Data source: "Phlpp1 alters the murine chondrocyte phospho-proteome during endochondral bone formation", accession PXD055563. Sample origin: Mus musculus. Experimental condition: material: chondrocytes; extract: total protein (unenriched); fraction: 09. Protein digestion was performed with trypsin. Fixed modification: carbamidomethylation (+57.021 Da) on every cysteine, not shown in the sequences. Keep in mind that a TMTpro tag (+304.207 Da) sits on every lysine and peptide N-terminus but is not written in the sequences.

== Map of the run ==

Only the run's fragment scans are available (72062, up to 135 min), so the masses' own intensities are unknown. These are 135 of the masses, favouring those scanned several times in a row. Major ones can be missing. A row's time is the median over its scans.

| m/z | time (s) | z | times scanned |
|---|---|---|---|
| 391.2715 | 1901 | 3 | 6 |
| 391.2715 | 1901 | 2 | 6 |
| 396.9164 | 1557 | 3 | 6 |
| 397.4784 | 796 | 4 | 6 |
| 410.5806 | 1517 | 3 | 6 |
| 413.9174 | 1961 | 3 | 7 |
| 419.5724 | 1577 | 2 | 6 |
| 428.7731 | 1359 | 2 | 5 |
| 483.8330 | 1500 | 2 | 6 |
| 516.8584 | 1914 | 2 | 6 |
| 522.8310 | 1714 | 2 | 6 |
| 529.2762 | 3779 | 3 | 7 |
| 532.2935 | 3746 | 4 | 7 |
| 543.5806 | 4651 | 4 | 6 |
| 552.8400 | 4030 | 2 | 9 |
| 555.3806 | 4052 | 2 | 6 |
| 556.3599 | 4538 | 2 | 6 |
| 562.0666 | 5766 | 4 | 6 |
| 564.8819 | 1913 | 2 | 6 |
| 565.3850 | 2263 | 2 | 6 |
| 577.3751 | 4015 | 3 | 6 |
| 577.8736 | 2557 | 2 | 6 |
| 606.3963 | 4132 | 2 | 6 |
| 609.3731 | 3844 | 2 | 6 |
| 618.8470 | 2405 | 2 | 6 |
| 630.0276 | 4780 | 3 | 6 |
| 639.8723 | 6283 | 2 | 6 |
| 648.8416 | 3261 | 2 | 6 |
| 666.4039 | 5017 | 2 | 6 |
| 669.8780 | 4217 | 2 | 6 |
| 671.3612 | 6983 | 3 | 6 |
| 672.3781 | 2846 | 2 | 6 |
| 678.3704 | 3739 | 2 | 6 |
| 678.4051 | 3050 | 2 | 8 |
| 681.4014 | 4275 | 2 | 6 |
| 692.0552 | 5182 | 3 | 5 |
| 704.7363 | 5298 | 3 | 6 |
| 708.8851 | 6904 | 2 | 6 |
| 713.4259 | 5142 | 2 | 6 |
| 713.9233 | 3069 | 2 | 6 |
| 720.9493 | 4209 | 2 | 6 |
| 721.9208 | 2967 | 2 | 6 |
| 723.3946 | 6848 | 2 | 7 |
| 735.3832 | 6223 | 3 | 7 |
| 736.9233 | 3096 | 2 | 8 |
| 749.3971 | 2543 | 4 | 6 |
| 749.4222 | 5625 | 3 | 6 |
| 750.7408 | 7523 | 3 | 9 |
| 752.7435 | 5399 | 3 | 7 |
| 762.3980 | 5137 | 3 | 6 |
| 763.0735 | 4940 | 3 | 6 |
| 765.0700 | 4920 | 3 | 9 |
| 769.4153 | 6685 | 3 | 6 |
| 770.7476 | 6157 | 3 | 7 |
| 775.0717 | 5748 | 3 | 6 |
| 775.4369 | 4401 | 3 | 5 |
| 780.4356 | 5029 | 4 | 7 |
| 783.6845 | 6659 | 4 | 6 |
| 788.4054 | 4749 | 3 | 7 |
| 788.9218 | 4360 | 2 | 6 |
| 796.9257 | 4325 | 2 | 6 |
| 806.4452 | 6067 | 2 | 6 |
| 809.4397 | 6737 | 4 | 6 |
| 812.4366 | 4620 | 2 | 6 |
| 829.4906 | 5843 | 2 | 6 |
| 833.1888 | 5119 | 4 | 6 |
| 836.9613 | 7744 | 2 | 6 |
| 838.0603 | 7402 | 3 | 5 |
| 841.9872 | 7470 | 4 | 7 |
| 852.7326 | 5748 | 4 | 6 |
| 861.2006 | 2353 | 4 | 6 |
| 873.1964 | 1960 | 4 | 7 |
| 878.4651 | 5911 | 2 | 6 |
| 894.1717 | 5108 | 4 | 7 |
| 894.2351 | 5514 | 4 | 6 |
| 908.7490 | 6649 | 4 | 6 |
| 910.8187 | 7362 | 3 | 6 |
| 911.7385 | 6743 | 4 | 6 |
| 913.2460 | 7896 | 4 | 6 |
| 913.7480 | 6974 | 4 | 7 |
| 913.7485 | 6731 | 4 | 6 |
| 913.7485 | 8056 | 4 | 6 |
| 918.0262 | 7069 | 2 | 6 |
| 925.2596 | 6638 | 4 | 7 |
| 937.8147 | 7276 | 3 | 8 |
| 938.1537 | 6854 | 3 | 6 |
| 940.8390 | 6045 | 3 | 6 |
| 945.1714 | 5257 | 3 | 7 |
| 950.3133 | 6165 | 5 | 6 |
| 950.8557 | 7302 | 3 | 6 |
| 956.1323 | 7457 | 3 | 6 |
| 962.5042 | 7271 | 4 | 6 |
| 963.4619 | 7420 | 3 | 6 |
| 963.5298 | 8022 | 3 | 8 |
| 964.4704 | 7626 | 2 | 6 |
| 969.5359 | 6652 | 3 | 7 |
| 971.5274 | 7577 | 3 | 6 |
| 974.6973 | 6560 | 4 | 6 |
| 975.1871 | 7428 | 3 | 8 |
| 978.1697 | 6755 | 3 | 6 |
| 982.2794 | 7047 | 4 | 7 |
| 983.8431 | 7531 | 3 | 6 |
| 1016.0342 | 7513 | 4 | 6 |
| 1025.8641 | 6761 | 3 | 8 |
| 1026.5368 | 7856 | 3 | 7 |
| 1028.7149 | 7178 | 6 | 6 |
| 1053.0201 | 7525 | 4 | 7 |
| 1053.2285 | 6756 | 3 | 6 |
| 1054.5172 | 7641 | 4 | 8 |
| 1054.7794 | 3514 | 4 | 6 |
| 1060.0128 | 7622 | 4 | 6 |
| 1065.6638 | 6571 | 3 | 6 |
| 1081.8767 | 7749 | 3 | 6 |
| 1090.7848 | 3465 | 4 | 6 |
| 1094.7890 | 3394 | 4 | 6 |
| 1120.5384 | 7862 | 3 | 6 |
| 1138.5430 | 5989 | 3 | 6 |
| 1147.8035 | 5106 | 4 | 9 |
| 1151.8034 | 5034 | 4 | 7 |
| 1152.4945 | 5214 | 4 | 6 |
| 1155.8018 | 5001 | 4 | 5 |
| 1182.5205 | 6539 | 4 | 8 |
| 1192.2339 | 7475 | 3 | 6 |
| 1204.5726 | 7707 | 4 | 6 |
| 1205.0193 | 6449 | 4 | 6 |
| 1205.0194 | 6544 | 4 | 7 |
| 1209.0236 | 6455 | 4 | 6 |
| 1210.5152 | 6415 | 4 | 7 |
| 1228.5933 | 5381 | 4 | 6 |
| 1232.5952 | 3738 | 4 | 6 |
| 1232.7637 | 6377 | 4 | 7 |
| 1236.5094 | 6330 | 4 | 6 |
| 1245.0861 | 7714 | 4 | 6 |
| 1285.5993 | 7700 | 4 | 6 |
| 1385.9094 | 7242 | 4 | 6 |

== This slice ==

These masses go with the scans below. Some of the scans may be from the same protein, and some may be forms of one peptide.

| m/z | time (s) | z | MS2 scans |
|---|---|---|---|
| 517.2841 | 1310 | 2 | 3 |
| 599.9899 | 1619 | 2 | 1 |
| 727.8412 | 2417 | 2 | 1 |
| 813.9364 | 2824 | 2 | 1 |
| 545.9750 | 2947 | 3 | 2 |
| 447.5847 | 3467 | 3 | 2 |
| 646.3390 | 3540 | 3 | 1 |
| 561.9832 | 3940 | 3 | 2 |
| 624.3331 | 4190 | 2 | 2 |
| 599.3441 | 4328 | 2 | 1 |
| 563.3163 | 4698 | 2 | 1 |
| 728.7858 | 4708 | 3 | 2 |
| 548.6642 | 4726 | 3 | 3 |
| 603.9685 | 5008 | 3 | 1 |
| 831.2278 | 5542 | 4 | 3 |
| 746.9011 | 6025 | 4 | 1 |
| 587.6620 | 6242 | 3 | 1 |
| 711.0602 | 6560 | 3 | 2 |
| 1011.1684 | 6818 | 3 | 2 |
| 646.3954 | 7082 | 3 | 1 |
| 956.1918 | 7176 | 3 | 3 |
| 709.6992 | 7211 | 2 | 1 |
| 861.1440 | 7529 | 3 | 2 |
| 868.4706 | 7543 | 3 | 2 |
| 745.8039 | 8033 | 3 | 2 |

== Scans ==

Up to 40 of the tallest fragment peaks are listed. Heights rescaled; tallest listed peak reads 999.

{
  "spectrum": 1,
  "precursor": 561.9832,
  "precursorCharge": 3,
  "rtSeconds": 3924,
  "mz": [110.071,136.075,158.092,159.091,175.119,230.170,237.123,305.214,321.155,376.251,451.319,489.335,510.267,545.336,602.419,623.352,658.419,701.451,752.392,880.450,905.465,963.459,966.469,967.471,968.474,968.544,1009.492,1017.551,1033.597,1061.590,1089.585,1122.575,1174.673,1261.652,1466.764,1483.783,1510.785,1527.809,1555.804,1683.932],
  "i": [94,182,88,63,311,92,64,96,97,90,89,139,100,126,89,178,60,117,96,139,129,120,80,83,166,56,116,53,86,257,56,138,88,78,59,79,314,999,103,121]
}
Suggested sequence: TRLEQEIATYR, 0.99
Assignments:
mz,ion
136.08,imm Y
158.09,y1-NH3
175.12,y1
305.21,intact tag
321.16,y2-NH3
510.27,y4
545.34,b2-NH3
623.35,y5
658.42,b3-NH3
752.39,y6
880.45,y7
1009.49,y8
1033.60,a6
1061.59,b6
1122.58,y9
1174.67,b7
1261.65,y10-NH3
1683.93,p

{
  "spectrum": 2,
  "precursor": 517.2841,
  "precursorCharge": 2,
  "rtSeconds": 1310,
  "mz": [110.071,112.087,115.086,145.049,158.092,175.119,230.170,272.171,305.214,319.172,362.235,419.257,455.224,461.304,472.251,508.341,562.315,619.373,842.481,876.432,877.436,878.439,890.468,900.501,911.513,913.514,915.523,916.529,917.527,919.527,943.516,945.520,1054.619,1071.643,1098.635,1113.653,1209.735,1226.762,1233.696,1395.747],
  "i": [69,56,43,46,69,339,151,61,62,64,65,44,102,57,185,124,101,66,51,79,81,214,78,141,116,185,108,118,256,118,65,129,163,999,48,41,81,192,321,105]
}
Suggested sequence: AGEPAER, 0.70 / DAAPAER, 0.15 / something unlisted, 0.15
Assignments (top candidate):
mz,ion
112.09,imm R-NH3
158.09,y1-NH3
175.12,y1
305.21,intact tag
455.22,y4-NH3
472.25,y4
562.32,b3

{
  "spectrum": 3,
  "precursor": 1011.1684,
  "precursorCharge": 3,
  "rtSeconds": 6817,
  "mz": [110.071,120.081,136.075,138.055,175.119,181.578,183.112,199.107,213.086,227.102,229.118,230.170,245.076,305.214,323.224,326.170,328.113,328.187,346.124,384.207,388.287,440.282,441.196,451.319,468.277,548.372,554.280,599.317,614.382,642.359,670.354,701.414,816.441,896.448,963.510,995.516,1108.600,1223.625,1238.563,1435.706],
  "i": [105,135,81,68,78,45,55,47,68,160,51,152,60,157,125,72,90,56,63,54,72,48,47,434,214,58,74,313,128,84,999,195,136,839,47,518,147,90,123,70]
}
Suggested sequence: YMAPEVLDETIQVDCFDSYK, 0.99
Assignments:
mz,ion
120.08,imm F
136.08,imm Y
199.11,PE-CO internal
227.10,PE internal
229.12,EV internal
245.08,DE internal
305.21,intact tag
326.17,PEV internal
328.11,DET-H2O internal
328.19,VLD internal
346.12,DET internal
440.28,a1
451.32,y1
468.28,b1
554.28,PEVLD internal
599.32,b2
614.38,y2
642.36,a3
670.35,b3
701.41,y3
816.44,y4
896.45,b5
963.51,y5
995.52,b6
1108.60,b7
1223.63,b8
1238.56,y7
1435.71,b10-H2O

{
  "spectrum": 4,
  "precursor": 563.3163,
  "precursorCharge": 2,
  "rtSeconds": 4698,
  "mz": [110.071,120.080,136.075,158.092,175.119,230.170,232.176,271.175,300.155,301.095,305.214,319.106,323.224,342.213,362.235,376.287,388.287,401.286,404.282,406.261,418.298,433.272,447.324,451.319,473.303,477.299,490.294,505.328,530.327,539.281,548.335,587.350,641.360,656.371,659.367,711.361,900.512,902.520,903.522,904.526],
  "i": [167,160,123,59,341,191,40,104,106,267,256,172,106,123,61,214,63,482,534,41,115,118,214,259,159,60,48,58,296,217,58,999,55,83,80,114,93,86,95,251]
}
Suggested sequence: no peptide assigned

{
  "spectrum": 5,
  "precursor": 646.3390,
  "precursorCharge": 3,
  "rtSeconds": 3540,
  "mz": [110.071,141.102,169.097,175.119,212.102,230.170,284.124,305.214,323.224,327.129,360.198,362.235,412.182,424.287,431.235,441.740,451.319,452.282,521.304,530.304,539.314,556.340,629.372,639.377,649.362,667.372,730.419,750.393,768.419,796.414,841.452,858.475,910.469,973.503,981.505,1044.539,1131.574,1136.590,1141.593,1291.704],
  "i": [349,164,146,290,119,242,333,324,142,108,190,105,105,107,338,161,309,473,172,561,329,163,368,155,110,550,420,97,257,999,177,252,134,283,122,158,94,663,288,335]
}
Suggested sequence: FSQEPADQTVVAGQR, 0.99
Assignments:
mz,ion
141.10,PA-CO internal
169.10,PA internal
175.12,y1
284.12,PAD internal
305.21,intact tag
360.20,y3
412.18,PADQ internal
424.29,a1
431.24,y4
452.28,b1
521.30,b2-H2O
530.30,y5
539.31,b2
629.37,y6
639.38,a3
649.36,b3-H2O
667.37,b3
730.42,y7
768.42,a4
796.41,b4
841.45,y8-NH3
858.48,y8
973.50,y9
1044.54,y10
1141.59,y11

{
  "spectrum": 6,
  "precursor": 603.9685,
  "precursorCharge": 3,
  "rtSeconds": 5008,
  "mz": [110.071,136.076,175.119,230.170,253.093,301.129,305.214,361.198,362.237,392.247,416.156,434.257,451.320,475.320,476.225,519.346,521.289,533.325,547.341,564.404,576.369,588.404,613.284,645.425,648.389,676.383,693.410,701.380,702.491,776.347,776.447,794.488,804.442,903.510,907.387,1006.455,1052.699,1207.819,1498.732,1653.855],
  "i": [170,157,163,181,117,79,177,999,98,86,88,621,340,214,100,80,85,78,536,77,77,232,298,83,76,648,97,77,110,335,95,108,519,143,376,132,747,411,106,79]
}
Suggested sequence: EIEQVMYHDWR, 0.99
Assignments:
mz,ion
110.07,imm H
136.08,imm Y
175.12,y1
253.09,HD internal
301.13,YH internal
305.21,intact tag
361.20,y2
416.16,YHD internal
434.26,b1
476.23,y3
519.35,a2
547.34,b2
613.28,y4
648.39,a3
676.38,b3
776.35,y5
776.45,a4
804.44,b4
903.51,b5
907.39,y6
1006.46,y7

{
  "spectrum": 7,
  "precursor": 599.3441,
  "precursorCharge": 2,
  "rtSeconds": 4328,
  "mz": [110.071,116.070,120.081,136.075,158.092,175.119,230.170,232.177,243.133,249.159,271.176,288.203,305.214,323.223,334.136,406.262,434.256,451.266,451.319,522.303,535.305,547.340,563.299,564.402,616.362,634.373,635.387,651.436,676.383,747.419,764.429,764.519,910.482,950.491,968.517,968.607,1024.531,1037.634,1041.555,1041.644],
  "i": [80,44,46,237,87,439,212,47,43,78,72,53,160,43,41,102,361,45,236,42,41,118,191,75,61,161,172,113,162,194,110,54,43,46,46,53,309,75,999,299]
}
Suggested sequence: EELAYLR, 0.99
Assignments:
mz,ion
136.08,imm Y
158.09,y1-NH3
175.12,y1
243.13,EL internal
271.18,y2-NH3
288.20,y2
305.21,intact tag
406.26,a1
434.26,b1
451.27,y3
522.30,y4
535.31,a2
563.30,b2
635.39,y5
676.38,b3
747.42,b4
764.43,y6
910.48,b5

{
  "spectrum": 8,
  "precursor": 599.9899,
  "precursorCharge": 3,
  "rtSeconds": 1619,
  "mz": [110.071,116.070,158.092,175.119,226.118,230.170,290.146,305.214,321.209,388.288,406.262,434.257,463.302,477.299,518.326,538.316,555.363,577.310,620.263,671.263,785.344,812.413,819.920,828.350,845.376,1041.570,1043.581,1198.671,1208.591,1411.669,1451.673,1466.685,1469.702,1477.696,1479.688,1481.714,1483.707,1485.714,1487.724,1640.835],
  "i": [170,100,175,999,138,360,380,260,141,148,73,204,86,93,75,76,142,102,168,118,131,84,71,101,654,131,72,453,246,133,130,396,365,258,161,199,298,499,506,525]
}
Suggested sequence: ESKPQGGSEDR, 0.99
Assignments:
mz,ion
158.09,y1-NH3
175.12,y1
290.15,y2
305.21,intact tag
406.26,a1
434.26,b1
477.30,b3(2+)
620.26,y6
828.35,y8-NH3
845.38,y8

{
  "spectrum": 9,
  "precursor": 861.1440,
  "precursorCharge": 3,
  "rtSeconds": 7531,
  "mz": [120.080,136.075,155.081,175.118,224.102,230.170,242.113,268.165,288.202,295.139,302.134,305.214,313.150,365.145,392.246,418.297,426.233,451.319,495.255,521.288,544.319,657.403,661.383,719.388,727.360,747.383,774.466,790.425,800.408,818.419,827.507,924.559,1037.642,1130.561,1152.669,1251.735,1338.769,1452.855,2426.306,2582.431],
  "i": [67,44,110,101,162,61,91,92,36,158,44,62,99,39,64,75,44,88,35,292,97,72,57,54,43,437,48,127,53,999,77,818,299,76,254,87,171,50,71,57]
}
Suggested sequence: SEPEAPGSALSVDLPGLLGQLAR, 0.99
Assignments:
mz,ion
155.08,PG internal
175.12,y1
224.10,PGS-H2O internal
242.11,PGS internal
268.17,LPG internal
302.13,SVD internal
305.21,intact tag
313.15,APGS internal
392.25,b1
426.23,PGSAL internal
521.29,b2
544.32,y5
657.40,y6
719.39,a4
747.38,b4
790.43,a5
800.41,b5-H2O
818.42,b5
827.51,y8
924.56,y9
1037.64,y10
1130.56,b9
1152.67,y11
1251.74,y12
1338.77,y13

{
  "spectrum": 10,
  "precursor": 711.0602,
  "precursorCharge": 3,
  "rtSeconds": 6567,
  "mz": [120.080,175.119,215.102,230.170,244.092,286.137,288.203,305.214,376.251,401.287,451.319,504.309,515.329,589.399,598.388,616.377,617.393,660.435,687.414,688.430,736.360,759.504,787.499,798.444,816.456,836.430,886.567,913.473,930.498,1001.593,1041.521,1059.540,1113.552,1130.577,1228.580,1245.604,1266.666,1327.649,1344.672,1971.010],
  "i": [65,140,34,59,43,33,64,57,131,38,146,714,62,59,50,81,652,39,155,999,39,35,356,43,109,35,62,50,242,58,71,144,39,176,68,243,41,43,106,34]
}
Suggested sequence: AQIAVVDAENEATNLLR, 0.99
Assignments:
mz,ion
175.12,y1
215.10,VD internal
244.09,EN internal
286.14,VDA internal
288.20,y2
305.21,intact tag
376.25,b1
401.29,y3
504.31,b2
515.33,y4
589.40,a3
616.38,y5
617.39,b3
660.44,a4
687.41,y6
688.43,b4
759.50,a5
787.50,b5
798.44,y7-H2O
816.46,y7
886.57,b6
913.47,y8-NH3
930.50,y8
1001.59,b7
1041.52,y9-H2O
1059.54,y9
1113.55,y10-NH3
1130.58,y10
1228.58,y11-NH3
1245.60,y11
1327.65,y12-NH3
1344.67,y12

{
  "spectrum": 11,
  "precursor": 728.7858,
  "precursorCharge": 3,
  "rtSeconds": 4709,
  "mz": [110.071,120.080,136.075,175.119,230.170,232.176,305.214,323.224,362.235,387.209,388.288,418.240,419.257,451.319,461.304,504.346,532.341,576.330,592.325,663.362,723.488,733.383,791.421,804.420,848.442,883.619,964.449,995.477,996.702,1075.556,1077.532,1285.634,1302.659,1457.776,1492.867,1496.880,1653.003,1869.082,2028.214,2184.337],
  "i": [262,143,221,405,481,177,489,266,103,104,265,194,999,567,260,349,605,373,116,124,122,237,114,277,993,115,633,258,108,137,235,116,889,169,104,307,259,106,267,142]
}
Suggested sequence: NIPESTEILKK, 0.99
Assignments:
mz,ion
305.21,intact tag
419.26,b1
451.32,y1
504.35,a2
532.34,b2
883.62,y2
996.70,y3
1075.56,b7
1653.00,y9
2184.34,p
Likely co-fragmented peptide: GVDSQGM(ox)LLCASVEGVSR/3 at m/z 729.03, with y1 175.12, y4 418.24, b2 461.30, b3 576.33, b4 663.36, y7 733.38, b5 791.42, y8 804.42, b6 848.44, y9 964.45, b7 995.48, y10 1077.53

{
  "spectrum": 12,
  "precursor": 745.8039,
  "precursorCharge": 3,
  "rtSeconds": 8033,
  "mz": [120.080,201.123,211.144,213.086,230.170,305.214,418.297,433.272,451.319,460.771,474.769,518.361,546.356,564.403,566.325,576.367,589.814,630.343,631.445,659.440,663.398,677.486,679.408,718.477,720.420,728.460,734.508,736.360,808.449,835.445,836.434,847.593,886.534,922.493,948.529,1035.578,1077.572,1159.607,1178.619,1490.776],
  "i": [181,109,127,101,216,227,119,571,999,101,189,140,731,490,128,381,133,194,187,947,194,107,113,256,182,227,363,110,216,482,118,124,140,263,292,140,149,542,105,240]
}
Suggested sequence: NFIENIIPIIISLK, 0.95
Assignments:
mz,ion
120.08,imm F
305.21,intact tag
451.32,y1
564.40,y2
566.33,b2
679.41,b3
808.45,b4
922.49,b5
1035.58,b6

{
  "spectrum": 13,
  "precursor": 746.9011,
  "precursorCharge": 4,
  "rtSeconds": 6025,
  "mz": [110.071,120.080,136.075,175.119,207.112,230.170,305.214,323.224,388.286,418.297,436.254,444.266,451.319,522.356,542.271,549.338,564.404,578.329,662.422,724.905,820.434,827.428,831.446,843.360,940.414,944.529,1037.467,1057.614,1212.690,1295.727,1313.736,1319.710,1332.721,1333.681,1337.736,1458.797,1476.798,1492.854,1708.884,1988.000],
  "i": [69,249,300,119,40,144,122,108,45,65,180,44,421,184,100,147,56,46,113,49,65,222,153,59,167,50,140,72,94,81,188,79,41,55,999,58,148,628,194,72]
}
Suggested sequence: no confident match

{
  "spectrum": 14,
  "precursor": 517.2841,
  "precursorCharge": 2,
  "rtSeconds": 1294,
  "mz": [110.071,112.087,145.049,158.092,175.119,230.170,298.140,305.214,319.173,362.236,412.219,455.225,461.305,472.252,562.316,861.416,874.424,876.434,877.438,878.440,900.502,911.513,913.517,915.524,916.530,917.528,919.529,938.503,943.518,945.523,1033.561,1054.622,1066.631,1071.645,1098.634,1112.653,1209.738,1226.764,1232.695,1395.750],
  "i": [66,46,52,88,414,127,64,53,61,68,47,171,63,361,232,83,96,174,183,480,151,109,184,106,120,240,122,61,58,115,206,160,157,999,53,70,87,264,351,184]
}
Suggested sequence: AGEPAER, 0.85 / something unlisted, 0.15
Assignments:
mz,ion
112.09,imm R-NH3
158.09,y1-NH3
175.12,y1
305.21,intact tag
455.23,y4-NH3
472.25,y4
562.32,b3
1033.56,p

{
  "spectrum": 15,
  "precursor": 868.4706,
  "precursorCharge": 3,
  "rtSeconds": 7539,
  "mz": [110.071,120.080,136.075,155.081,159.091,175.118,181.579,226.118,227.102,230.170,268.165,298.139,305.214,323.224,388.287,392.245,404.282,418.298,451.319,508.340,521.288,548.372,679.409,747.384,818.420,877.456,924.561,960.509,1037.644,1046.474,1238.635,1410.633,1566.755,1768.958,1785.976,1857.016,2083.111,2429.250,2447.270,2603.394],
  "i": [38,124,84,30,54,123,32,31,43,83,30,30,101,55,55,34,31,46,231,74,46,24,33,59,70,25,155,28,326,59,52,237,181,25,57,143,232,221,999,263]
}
Suggested sequence: SEPEAPGSALSVDLPGLLGQLAR with a sodium ion in place of a proton (+21.982 Da); the site is not settled, 0.40 / something unlisted, 0.60
Assignments:
mz,ion
175.12,y1
226.12,APG internal
268.17,LPG internal
298.14,PEA internal
305.21,intact tag
392.25,b1
521.29,b2
747.38,b4
818.42,b5
924.56,y9
1037.64,y10
1566.76,b13
1768.96,y18-NH3
1785.98,y18
1857.02,y19
2083.11,y21
2603.39,p

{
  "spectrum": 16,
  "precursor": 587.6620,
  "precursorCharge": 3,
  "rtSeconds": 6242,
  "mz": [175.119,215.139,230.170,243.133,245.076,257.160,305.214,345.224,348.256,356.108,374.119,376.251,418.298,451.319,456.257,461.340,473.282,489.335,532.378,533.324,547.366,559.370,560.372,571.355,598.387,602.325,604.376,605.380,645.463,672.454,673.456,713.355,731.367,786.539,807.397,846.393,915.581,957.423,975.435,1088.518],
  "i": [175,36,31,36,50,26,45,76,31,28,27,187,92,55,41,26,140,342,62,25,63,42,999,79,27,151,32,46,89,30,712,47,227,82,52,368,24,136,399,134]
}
Suggested sequence: ALALLEDEEQAVR, 0.99
Assignments:
mz,ion
175.12,y1
215.14,LE-CO internal
243.13,LE internal
245.08,ED internal
257.16,y2-NH3
305.21,intact tag
345.22,y3
348.26,a1
356.11,EDE-H2O internal
374.12,EDE internal
376.25,b1
456.26,y4-NH3
461.34,a2
473.28,y4
489.34,b2
532.38,a3
560.37,b3
602.33,y5
645.46,a4
673.46,b4
713.36,y6-H2O
731.37,y6
786.54,b5
846.39,y7
915.58,b6
957.42,y8-H2O
975.44,y8
1088.52,y9

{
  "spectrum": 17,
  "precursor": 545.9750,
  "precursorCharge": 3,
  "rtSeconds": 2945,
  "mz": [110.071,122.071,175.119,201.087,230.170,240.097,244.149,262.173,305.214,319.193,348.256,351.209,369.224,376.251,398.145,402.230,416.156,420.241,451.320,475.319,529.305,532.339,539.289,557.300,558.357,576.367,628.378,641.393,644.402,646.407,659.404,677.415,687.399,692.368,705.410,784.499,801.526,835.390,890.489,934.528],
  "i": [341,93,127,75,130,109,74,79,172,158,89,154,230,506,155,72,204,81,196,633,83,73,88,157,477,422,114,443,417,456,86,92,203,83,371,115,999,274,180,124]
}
Suggested sequence: DWNDKPPR, 0.60 / something unlisted, 0.40
Assignments:
mz,ion
175.12,y1
305.21,intact tag
369.22,y3
416.16,WND internal
420.24,b1
692.37,a3
784.50,y4-NH3
801.53,y4
835.39,b4

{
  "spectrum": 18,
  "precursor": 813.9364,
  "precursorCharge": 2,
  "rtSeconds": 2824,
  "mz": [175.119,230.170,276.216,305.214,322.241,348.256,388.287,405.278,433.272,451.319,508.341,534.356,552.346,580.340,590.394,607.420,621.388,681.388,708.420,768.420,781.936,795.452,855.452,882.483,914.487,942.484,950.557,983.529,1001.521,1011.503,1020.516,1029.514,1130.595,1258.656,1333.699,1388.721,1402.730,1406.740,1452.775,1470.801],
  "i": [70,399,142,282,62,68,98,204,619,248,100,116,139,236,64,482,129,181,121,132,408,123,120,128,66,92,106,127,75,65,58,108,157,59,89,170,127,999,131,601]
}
Suggested sequence: QFTSSSSM(ox)K, 0.99
Assignments:
mz,ion
305.21,intact tag
405.28,a1
433.27,b1
451.32,y1
534.36,y2-CH4SO
552.35,a2
580.34,b2
621.39,y3-CH4SO
681.39,b3
708.42,y4-CH4SO
768.42,b4
781.94,p-CH4SO(2+)
795.45,y5-CH4SO
855.45,b5
882.48,y6-CH4SO
914.49,a6
942.48,b6
983.53,y7-CH4SO
1001.52,a7
1011.50,b7-H2O
1029.51,b7
1130.60,y8-CH4SO

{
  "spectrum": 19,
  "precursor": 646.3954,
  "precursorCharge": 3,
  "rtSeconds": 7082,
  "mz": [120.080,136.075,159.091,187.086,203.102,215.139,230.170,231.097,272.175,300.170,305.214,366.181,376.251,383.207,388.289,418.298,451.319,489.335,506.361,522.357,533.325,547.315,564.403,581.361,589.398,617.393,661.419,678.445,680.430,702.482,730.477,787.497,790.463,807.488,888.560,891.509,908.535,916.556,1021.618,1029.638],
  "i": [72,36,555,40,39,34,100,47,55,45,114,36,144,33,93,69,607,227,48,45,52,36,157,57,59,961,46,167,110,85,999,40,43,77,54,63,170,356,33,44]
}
Suggested sequence: ALQIWITENLK, 0.99
Assignments:
mz,ion
159.09,imm W
203.10,TE-CO internal
215.14,IT internal
231.10,TE internal
272.18,IW-CO internal
300.17,IW internal
305.21,intact tag
376.25,b1
451.32,y1
489.34,b2
564.40,y2
589.40,a3
617.39,b3
661.42,y3-NH3
678.45,y3
702.48,a4
730.48,b4
790.46,y4-NH3
807.49,y4
888.56,a5
891.51,y5-NH3
908.54,y5
916.56,b5
1021.62,y6
1029.64,b6

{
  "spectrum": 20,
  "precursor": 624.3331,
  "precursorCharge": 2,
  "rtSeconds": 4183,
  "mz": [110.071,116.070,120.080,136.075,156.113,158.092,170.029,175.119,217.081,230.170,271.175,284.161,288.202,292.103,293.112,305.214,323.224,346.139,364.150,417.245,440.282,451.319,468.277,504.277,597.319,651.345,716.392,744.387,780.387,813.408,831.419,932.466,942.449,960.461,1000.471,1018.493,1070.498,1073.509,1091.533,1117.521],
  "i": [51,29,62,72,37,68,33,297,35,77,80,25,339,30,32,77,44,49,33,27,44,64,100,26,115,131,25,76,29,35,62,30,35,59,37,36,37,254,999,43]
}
Suggested sequence: YEFSEIR, 0.99
Assignments:
mz,ion
120.08,imm F
136.08,imm Y
158.09,y1-NH3
175.12,y1
217.08,SE internal
271.18,y2-NH3
288.20,y2
305.21,intact tag
346.14,EFS-H2O internal
364.15,EFS internal
417.25,y3
440.28,a1
468.28,b1
504.28,y4
597.32,b2
651.35,y5
716.39,a3
744.39,b3
780.39,y6
813.41,b4-H2O
831.42,b4
932.47,a5
942.45,b5-H2O
960.46,b5

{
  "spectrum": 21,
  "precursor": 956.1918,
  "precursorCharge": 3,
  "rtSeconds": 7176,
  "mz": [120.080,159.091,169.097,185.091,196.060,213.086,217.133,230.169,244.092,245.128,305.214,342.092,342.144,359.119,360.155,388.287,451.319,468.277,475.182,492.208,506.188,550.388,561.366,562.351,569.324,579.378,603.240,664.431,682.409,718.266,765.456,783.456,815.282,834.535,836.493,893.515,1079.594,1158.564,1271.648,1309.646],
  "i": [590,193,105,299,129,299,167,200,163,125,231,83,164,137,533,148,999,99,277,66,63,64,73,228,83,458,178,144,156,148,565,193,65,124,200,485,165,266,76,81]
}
Suggested sequence: YTLTMEDLTPALSEYGINVK, 0.90
Assignments:
mz,ion
305.21,intact tag
451.32,y1
468.28,b1
550.39,y2
569.32,b2
664.43,y3
682.41,b3
783.46,b4
834.54,y5
1158.56,b7
1271.65,b8

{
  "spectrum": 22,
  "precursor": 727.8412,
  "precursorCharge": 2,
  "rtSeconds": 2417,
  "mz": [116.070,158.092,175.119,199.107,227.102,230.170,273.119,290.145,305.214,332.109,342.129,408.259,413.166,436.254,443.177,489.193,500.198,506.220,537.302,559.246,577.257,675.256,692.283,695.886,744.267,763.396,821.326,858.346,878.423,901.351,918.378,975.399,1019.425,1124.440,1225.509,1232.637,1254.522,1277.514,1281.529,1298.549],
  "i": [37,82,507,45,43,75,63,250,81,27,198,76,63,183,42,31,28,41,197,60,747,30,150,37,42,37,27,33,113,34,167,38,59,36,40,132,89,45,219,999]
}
Suggested sequence: MTPEDASEDR, 0.99
Assignments:
mz,ion
158.09,y1-NH3
175.12,y1
199.11,TP internal
227.10,PE internal
273.12,y2-NH3
290.15,y2
305.21,intact tag
332.11,SED internal
342.13,PED internal
408.26,a1
413.17,PEDA internal
436.25,b1
443.18,TPED internal
489.19,y4-NH3
500.20,PEDAS internal
506.22,y4
537.30,b2
559.25,y5-H2O
577.26,y5
675.26,y6-NH3
692.28,y6
763.40,b4
821.33,y7
878.42,b5
901.35,y8-NH3
918.38,y8
1019.43,y9

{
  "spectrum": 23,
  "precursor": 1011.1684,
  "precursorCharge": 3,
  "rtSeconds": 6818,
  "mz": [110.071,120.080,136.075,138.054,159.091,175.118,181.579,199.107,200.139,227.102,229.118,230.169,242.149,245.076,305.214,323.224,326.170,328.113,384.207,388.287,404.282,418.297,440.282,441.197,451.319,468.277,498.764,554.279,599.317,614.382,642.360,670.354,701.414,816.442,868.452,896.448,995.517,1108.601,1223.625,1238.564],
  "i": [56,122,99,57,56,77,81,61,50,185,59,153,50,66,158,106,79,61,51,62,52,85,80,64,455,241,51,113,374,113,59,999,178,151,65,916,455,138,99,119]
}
Same precursor as scan 3 and at about the same time. Recurring here: that scan's b6, b7, b8, y1, y2, y3, y4 and y7.
Suggested sequence: YMAPEVLDETIQVDCFDSYK, 0.99
Assignments:
mz,ion
120.08,imm F
136.08,imm Y
199.11,PE-CO internal
227.10,PE internal
229.12,EV internal
242.15,IQ internal
245.08,DE internal
305.21,intact tag
326.17,PEV internal
440.28,a1
451.32,y1
468.28,b1
554.28,PEVLD internal
599.32,b2
614.38,y2
642.36,a3
670.35,b3
701.41,y3
816.44,y4
868.45,a5
896.45,b5
995.52,b6
1108.60,b7
1223.63,b8
1238.56,y7

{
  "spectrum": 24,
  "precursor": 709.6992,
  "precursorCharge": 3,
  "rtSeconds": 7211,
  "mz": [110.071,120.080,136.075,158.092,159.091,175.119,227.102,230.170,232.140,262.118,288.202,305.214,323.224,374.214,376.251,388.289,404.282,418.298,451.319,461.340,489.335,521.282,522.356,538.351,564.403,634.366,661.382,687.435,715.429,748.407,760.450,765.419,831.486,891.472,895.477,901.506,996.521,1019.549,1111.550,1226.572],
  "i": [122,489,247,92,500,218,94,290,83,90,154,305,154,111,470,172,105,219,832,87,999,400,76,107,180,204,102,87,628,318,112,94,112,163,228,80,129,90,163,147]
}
Suggested sequence: ALPEWDDTFNIFAAGR, 0.99
Assignments:
mz,ion
120.08,imm F
158.09,y1-NH3
159.09,imm W
175.12,y1
227.10,PE internal
232.14,y2
262.12,FN internal
305.21,intact tag
374.21,y4
376.25,b1
461.34,a2
489.34,b2
521.28,y5
634.37,y6
687.44,a4
715.43,b4
748.41,y7
895.48,y8
901.51,b5
996.52,y9
1111.55,y10
1226.57,y11

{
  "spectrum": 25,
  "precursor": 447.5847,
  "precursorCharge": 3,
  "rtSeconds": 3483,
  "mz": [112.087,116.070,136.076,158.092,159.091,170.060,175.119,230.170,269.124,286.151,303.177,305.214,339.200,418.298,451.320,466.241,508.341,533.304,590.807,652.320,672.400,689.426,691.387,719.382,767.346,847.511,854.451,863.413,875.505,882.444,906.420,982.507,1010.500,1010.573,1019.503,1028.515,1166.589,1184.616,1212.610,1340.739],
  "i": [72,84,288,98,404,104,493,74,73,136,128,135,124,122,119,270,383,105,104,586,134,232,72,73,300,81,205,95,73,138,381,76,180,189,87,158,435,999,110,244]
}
Suggested sequence: IRDWYQR, 0.99
Assignments:
mz,ion
112.09,imm R-NH3
136.08,imm Y
158.09,y1-NH3
159.09,imm W
175.12,y1
286.15,y2-NH3
303.18,y2
305.21,intact tag
418.30,b1
466.24,y3
652.32,y4
672.40,b3-NH3
689.43,b3
767.35,y5
847.51,a4
875.51,b4
906.42,y6-NH3
1340.74,p

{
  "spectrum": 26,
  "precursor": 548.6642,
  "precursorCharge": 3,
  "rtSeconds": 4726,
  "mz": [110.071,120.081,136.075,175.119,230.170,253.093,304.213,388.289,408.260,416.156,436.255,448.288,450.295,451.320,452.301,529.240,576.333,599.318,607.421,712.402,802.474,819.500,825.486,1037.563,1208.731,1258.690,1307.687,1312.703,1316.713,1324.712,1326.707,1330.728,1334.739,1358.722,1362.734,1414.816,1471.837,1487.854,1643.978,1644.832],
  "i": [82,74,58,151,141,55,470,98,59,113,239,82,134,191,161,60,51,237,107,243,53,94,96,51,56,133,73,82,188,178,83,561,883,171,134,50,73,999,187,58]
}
Suggested sequence: MYLLPDKR, 0.99
Assignments:
mz,ion
136.08,imm Y
175.12,y1
304.21,y2(2+)
408.26,a1
436.26,b1
599.32,b2
607.42,y2
712.40,b3
802.47,y4-NH3
819.50,y4
825.49,b4
1037.56,b6
1208.73,y7
1643.98,p

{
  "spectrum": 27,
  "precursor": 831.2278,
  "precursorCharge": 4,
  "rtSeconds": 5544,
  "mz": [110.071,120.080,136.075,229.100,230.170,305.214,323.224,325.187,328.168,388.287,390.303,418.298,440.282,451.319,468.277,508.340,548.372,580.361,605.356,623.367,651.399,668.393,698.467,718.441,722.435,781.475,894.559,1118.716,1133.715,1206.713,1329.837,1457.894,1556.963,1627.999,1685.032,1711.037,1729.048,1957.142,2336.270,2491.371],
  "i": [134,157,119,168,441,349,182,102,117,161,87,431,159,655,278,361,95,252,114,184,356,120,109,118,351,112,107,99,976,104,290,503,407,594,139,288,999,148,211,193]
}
Suggested sequence: LPEGKPVQVATPMVASSEAVAAEK, 0.99
Assignments:
mz,ion
229.10,PM internal
305.21,intact tag
325.19,PVQ internal
328.17,PMV internal
390.30,a1
418.30,b1
451.32,y1
580.36,y2
651.40,y3
722.44,y4
1133.72,b5
1329.84,b7
1457.89,b8
1556.96,b9
1628.00,b10
1711.04,b11-H2O
1729.05,b11
1957.14,b13

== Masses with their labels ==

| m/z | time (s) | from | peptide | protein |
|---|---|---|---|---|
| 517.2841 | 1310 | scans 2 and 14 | AGEPAER | Taf10 |
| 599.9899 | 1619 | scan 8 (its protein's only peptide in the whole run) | ESKPQGGSEDR | Pank1 (rests on one peptide) |
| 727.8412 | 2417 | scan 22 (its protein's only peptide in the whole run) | MTPEDASEDR | Pop1 (rests on one peptide) |
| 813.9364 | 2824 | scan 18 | QFTSSSSM(ox)K | KRT16 of Homo sapiens (or a close relative), a contaminant |
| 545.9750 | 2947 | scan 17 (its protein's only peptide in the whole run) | DWNDKPPR (uncertain) | Fat2, if the peptide is right (rests on one peptide) |
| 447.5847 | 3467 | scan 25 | IRDWYQR | KRT16 of Homo sapiens (or a close relative), a contaminant |
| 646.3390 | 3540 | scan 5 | FSQEPADQTVVAGQR | Kirrel1 |
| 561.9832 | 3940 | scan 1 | TRLEQEIATYR | KRT16 of Homo sapiens (or a close relative), a contaminant |
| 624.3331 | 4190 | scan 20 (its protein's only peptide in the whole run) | YEFSEIR | Creld2 (rests on one peptide) |
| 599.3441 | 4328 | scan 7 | EELAYLR | KRT16 of Homo sapiens (or a close relative), a contaminant |
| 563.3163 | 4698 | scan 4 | unknown | - |
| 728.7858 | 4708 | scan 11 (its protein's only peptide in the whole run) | NIPESTEILKK | Psmg1 (rests on one peptide) |
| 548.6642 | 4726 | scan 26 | MYLLPDKR | Esyt2 |
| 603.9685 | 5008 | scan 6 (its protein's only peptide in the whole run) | EIEQVMYHDWR | Mrps34 (rests on one peptide) |
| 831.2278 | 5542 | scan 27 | LPEGKPVQVATPMVASSEAVAAEK | Rab11fip5 |
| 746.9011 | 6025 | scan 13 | unknown | - |
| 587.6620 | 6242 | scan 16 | ALALLEDEEQAVR | Esyt2 |
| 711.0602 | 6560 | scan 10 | AQIAVVDAENEATNLLR | Vill |
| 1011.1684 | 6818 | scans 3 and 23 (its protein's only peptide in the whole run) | YMAPEVLDETIQVDCFDSYK | Acvr1 (rests on one peptide) |
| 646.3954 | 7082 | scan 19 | ALQIWITENLK | Vill |
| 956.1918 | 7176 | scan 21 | YTLTMEDLTPALSEYGINVK | Taf10 |
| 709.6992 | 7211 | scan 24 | ALPEWDDTFNIFAAGR | Rab11fip5 |
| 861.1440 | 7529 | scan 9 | SEPEAPGSALSVDLPGLLGQLAR | Esyt2 |
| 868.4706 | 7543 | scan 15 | SEPEAPGSALSVDLPGLLGQLAR plus a sodium ion in place of a proton (+21.982 Da), site not determined (only a guess) | Esyt2, if the peptide is right |
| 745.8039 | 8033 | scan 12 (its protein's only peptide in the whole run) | NFIENIIPIIISLK | Ncapd3 (rests on one peptide) |

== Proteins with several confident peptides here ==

- Scans 1, 7, 18 and 25: 4 peptides of Keratin, type I cytoskeletal 16 (KRT16, P08779, Homo sapiens), a common contaminant. These scans cover residues 7-15, 149-155, 246-252 and 408-418 of its 473 residues. 3 of the peptides could also come from a close relative.
- Scans 9, 16 and 26: 3 peptides of Extended synaptotagmin-2 (Esyt2, Q3TZZ7). These scans cover residues 20-42, 87-99 and 751-758 of its 845 residues. Scan 15 may belong here too.
- Scans 10 and 19: 2 peptides of Villin-like protein (Vill, Q91YD6). These scans cover residues 15-25 and 206-222 of its 859 residues.
- Scans 14 and 21: 2 peptides of Transcription initiation factor TFIID subunit 10 (Taf10, Q8K0H5). These scans cover residues 68-74 and 193-212 of its 218 residues. Scan 2 may belong here too.
- Scans 24 and 27: 2 peptides of Rab11 family-interacting protein 5 (Rab11fip5, Q6ZQ33). These scans cover residues 459-482 and 665-680 of its 1353 residues.